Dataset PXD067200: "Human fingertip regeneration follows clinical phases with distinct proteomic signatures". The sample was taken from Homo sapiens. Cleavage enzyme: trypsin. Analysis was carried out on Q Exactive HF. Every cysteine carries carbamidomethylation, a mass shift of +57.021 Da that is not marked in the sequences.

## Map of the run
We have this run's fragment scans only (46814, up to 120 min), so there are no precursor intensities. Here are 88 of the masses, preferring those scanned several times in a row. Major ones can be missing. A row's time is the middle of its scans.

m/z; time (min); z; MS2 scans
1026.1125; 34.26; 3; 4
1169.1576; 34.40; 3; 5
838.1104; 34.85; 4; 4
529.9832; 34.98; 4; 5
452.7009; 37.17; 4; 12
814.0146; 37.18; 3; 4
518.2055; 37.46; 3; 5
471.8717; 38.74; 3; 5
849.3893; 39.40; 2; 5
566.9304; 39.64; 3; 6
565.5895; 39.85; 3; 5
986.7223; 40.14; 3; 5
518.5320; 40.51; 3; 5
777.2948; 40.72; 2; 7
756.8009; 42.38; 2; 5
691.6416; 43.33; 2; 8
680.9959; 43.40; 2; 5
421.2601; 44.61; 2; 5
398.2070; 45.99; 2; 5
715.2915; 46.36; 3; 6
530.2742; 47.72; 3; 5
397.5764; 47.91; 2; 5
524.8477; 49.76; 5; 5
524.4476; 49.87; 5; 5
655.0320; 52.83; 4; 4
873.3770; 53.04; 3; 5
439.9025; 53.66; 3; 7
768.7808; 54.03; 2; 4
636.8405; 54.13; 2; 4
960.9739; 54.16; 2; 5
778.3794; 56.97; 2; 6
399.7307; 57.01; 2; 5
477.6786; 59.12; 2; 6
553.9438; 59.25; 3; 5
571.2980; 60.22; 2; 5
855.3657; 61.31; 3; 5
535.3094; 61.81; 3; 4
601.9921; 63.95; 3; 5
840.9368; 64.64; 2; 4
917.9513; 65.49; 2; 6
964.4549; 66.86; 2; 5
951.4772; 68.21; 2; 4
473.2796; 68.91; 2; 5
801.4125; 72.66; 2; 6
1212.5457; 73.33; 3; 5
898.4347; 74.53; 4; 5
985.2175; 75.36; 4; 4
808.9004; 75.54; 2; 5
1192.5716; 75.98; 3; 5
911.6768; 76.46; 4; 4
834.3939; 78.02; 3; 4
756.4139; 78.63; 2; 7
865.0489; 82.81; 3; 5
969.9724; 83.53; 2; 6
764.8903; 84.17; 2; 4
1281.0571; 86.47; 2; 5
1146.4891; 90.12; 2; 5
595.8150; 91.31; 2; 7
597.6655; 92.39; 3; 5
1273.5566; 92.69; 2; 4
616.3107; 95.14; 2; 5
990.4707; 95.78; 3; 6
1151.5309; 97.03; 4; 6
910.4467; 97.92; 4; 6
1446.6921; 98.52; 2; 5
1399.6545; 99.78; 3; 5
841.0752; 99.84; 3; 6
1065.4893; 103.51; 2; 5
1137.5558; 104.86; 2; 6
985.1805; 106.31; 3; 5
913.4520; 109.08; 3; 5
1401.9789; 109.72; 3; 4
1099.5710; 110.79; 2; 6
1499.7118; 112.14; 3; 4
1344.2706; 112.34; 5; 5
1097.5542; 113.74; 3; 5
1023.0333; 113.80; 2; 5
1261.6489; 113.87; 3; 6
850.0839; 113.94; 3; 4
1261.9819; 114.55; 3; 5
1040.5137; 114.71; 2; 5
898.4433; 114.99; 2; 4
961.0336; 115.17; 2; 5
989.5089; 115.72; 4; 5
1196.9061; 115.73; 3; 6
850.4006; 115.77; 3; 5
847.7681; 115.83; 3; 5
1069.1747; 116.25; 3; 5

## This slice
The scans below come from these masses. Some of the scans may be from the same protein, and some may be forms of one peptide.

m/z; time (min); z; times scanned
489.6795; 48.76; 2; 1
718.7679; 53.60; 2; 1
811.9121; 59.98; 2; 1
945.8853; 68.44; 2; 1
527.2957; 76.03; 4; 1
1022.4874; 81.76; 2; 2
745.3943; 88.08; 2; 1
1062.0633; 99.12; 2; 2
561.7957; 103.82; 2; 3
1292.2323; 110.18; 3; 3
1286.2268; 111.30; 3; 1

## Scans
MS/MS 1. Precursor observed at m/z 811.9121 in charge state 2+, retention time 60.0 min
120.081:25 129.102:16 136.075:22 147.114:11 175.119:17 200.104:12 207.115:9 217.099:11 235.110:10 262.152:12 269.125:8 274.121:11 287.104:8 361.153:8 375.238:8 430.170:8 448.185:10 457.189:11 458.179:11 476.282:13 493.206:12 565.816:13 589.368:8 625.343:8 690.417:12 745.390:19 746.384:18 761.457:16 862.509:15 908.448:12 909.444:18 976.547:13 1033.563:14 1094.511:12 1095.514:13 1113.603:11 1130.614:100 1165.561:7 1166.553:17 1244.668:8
Best match: FSGSNPGNTATLTISR (prob. 0.99)
From: Immunoglobulin lambda variable 3-12 (IGLV3-12, A0A075B6K2)
Fragment annotation: y_11 (1130.61) | immonium F (120.08) | y_1 (175.12) | y_7 (761.46) | y_8 (862.51) | y_10 (1033.56) | y_4 (476.28) | y_9 (976.55) | y_11++ (565.82) | y_6 (690.42) | y_2 (262.15) | b_5 (493.21) | b_2-H2O (217.10) | b_3-H2O (274.12) | y_11-NH3 (1113.60) | b_2 (235.11) | a_2 (207.12) | y_3 (375.24) | y_5 (589.37) | internal NPG (269.13) | y_12 (1244.67) | b_4-H2O (361.15)

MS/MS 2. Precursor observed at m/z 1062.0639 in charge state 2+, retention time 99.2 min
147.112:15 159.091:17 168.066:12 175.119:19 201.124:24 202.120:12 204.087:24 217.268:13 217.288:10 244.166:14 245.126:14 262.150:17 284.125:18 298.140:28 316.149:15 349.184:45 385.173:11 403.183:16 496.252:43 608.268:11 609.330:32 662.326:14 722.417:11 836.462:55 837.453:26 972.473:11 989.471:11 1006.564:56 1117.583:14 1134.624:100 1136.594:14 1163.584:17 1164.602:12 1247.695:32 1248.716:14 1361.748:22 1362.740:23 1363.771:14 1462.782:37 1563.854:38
Best match: DSLSRTTNIQGINLLFSSR via the M+1 peak (prob. 0.90); else DSLSRTTN[Deamidated]IQGINLLFSSR (prob. 0.05)
From: Complement C4-A (C4A, P0C0L4) (or a close relative)
Fragment annotation, assuming the first: y_10 (1134.62) | y_9 (1006.56) | y_7 (836.46) | y_3 (349.18) | y_4 (496.25) | y_14 (1563.85) | y_13 (1462.78) | y_11 (1247.70) | y_5 (609.33) | b_3-H2O (298.14) | internal SL (201.12) | y_12 isotope (1362.74) | y_12 (1361.75) | y_1 (175.12) | y_2 (262.15) | b_4 (403.18) | b_3 (316.15) | y_2-NH3 (245.13) | y_10-NH3 (1117.58) | b_4-H2O (385.17) | y_6 (722.42)

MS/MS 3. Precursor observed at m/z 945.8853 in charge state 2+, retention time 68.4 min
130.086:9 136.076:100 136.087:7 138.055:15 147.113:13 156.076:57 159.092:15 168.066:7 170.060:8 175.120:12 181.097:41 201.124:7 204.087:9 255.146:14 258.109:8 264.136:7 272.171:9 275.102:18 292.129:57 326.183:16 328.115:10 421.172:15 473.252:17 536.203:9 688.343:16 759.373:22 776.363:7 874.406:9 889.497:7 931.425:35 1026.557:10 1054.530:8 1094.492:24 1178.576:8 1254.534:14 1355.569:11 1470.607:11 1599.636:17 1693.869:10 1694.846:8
Best match: YQEDTCYGDAGSAFAVH (prob. 0.99)
From: Haptoglobin (HP, P00738) (or a close relative)
Fragment annotation: immonium Y (136.08) | y_1 (156.08) | b_2 (292.13) | y_10 (931.43) | y_11 (1094.49) | y_8 (759.37) | b_2-NH3 (275.10) | y_15 (1599.64) | y_4 (473.25) | y_3 (326.18) | y_7 (688.34) | b_3 (421.17) | y_2 (255.15) | y_12 (1254.53) | y_14 (1470.61) | y_13 (1355.57) | y_9 (874.41) | b_4 (536.20) | internal QE (258.11) | a_2 (264.14)

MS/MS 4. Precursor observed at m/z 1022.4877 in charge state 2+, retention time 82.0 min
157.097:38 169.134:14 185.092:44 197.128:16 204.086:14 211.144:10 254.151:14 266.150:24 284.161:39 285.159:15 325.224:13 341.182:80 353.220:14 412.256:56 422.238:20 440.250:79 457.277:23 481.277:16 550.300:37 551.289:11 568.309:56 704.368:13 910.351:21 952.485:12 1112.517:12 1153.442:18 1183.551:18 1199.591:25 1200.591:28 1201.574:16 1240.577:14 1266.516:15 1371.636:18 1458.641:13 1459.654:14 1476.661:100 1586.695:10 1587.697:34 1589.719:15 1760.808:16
Best match: SPVGVQPILNEHTFCAGMS (prob. 0.90)
From: Haptoglobin (HP, P00738)
Fragment annotation: y_13 (1476.66) | b_4 (341.18) | b_5 (440.25) | b_6 (568.31) | a_5 (412.26) | b_2 (185.09) | b_3 (284.16) | a_2 (157.10) | b_6-H2O (550.30) | y_14-NH3 (1587.70) | b_3-H2O (266.15) | y_8 (910.35) | b_5-H2O (422.24) | y_10 (1153.44) | internal PVGVQ (481.28) | internal PV (197.13) | y_16 (1760.81) | y_11 (1266.52) | internal PV-CO (169.13) | internal PVGV (353.22) | y_13-H2O isotope (1459.65) | internal PVG (254.15) | internal PILNEH (704.37) | y_13-H2O (1458.64) | y_14-H2O (1586.70) | internal PI (211.14)

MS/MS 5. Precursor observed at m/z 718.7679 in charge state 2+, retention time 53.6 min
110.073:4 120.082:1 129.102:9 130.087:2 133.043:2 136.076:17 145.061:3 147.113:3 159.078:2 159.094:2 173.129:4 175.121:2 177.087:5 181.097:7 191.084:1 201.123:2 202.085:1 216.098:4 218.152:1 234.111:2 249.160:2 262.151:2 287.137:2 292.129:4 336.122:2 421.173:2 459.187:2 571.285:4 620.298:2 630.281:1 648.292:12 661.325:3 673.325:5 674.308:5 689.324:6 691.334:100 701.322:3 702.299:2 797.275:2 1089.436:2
Against scan 3, this peptide measures about 454.23 Da lighter. Shared peaks include scan 3's b_2 and b_3. Moved by the same mass: that scan's y_7 to 234.11 (y_3 here).
Best match: YQEDTCYGDAGSA (prob. 0.90)
From: Haptoglobin (HP, P00738) (or a close relative)
Fragment annotation: immonium Y (136.08) | y_2 (177.09) | y_3-H2O (216.10) | b_2 (292.13) | y_2-H2O (159.08) | b_6 (797.28) | immonium C(cam) (133.04) | y_4-H2O (287.14) | y_3 (234.11) | y_6-H2O (459.19) | b_3 (421.17)

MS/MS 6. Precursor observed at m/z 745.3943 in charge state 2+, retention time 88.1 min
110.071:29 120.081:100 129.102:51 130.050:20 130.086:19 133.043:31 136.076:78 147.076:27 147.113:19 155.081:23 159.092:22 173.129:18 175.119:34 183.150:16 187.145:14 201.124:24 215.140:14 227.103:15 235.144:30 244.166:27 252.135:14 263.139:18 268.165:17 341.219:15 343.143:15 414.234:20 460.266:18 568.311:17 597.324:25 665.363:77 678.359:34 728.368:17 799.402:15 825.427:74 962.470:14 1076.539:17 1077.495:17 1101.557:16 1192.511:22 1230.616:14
Best match: DGLLAHAFPPGPGIQ (prob. 0.85)
From: Matrix metalloproteinase-9 (MMP9, P14780)
Fragment annotation: immonium F (120.08) | y_7 (665.36) | b_8 (825.43) | b_7 (678.36) | immonium H (110.07) | y_1 (147.08) | y_1-NH3 (130.05) | y_4 (414.23) | y_6 (568.31) | b_11 (1076.54) | internal PGI (268.17) | internal PPG (252.14) | b_13 (1230.62)

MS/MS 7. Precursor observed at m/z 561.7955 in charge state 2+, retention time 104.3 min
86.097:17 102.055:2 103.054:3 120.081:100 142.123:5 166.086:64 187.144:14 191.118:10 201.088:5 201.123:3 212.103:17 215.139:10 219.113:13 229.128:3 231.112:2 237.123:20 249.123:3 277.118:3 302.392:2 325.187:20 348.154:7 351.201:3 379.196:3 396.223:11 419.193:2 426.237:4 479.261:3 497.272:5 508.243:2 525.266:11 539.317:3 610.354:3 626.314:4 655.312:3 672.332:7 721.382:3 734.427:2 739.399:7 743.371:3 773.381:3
Best match: NLPALNGHMR (prob. 0.60)
From: Transcriptional-regulating factor 1 (TRERF1, Q96PN7), if the peptide is right
Fragment annotation: b_3 (325.19) | immonium L/I (86.10) | b_4 (396.22) | b_4-NH3 (379.20)

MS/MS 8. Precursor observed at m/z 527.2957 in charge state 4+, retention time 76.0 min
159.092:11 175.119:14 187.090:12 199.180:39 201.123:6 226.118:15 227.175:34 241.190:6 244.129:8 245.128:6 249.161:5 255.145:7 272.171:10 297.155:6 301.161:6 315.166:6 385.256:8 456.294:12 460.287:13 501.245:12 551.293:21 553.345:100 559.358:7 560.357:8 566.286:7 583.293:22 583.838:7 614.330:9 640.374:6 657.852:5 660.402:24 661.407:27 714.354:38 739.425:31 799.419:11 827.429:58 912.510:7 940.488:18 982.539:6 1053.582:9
Best match: GSRPQGPFLIADKWPALPR (prob. 0.99)
From: Matrix metalloproteinase-9 (MMP9, P14780)
Fragment annotation: y_5 (553.35) | internal LI-CO (199.18) | internal LI (227.18) | y_6 (739.43) | b_6 (583.29) | internal PQ (226.12) | y_1 (175.12) | internal ADKW (501.25) | y_4 (456.29) | immonium W (159.09) | y_2 (272.17) | b_10 (1053.58) | y_3 (385.26) | internal DK (244.13) | y_10++ (583.84) | y_2-NH3 (255.15) | internal PF (245.13) | b_3 (301.16) | y_8 (982.54) | internal ADK (315.17) | y_11++ (640.37)

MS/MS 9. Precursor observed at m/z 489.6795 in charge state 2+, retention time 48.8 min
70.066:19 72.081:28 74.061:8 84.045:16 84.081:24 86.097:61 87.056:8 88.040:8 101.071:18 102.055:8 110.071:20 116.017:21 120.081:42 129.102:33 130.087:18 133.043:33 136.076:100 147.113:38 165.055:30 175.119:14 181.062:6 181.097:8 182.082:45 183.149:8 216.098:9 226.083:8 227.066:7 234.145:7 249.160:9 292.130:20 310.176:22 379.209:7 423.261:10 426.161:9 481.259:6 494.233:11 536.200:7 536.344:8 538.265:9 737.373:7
Best match: no peptide assigned

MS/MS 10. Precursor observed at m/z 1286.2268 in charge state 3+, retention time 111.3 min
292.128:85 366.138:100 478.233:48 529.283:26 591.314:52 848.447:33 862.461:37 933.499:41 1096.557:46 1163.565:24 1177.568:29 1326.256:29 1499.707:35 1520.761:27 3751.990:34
Best match: YQEDTCYGDAGSAFAVHDLEEDTWYATGILSFD[Dehydrated]K (prob. 0.25); else YQEDTCYGDAGSAFAVHDLEEDTWYATGILS[Dehydrated]FDK (prob. 0.15)
From: Haptoglobin (HP, P00738), if the peptide is right
Fragment annotation, assuming the first: b_2 (292.13) | y_5 (591.31) | y_4 (478.23) | y_10 (1096.56) | y_9 (933.50) | y_8 (862.46)

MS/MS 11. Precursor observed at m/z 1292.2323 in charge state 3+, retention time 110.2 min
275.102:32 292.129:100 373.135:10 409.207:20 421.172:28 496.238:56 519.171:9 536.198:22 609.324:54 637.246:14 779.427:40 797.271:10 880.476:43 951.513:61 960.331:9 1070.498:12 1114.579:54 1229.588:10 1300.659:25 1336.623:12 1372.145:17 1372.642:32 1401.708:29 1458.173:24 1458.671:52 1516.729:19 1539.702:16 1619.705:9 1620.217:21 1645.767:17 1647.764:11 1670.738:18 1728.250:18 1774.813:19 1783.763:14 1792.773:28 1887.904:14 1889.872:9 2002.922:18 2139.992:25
Compared with scan 3, this peptide measures about 1983.92 Da heavier. The peaks in common include scan 3's b_2, b_3 and b_4. Moved by the same mass: that scan's y_1 to 2139.99 (y_18 here).
Best match: YQEDTCYGDAGSAFAVHDLEEDTWYATGILSFDK (prob. 0.99)
From: Haptoglobin (HP, P00738)
Fragment annotation: b_2 (292.13) | y_9 (951.51) | y_4 (496.24) | y_10 (1114.58) | y_5 (609.32) | y_27++ isotope (1458.67) | y_8 (880.48) | y_7 (779.43) | b_2-NH3 (275.10) | y_25++ isotope (1372.64) | y_12 (1401.71) | b_3 (421.17) | y_18 (2139.99) | y_11 (1300.66) | y_27++ (1458.17) | b_4 (536.20) | y_29++ isotope (1620.22) | y_3 (409.21) | y_15 (1774.81) | y_13 (1516.73) | y_17 (2002.92) | y_14 (1645.77) | y_25++ (1372.15) | y_28++ (1539.70) | b_5 (637.25) | y_16 (1887.90) | y_32-NH3++ (1783.76) | y_18++ (1070.50) | y_24++ (1336.62) | b_6 (797.27) | internal QED (373.14) | y_29++ (1619.71) | b_4-NH3 (519.17) | b_7 (960.33)

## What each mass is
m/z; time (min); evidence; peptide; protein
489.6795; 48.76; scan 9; unlabelled; -
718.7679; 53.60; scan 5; YQEDTCYGDAGSA; HP (or a close relative)
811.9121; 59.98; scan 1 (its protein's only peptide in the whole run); FSGSNPGNTATLTISR; IGLV3-12 (rests on one peptide)
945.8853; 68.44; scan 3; YQEDTCYGDAGSAFAVH; HP (or a close relative)
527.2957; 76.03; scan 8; GSRPQGPFLIADKWPALPR; MMP9
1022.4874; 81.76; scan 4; SPVGVQPILNEHTFCAGMS; HP
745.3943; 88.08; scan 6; DGLLAHAFPPGPGIQ; MMP9
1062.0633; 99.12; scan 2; DSLSRTTNIQGINLLFSSR via the M+1 peak; C4A (or a close relative)
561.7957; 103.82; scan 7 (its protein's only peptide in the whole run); NLPALNGHMR (uncertain); TRERF1, if the peptide is right (rests on one peptide)
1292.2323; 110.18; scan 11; YQEDTCYGDAGSAFAVHDLEEDTWYATGILSFDK; HP
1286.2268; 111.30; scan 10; YQEDTCYGDAGSAFAVHDLEEDTWYATGILSFD[Dehydrated]K (only a guess); HP, if the peptide is right

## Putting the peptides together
- Scans 3, 4, 5 and 11: 4 peptides of Haptoglobin (HP, P00738). These scans cover residues 326-344 and 346-379 of its 406 residues. 2 of the peptides could also come from a close relative. Scan 10 may belong here too.
- Scans 6 and 8: 2 peptides of Matrix metalloproteinase-9 (MMP9, P14780). These scans cover residues 185-199 and 547-565 of its 707 residues.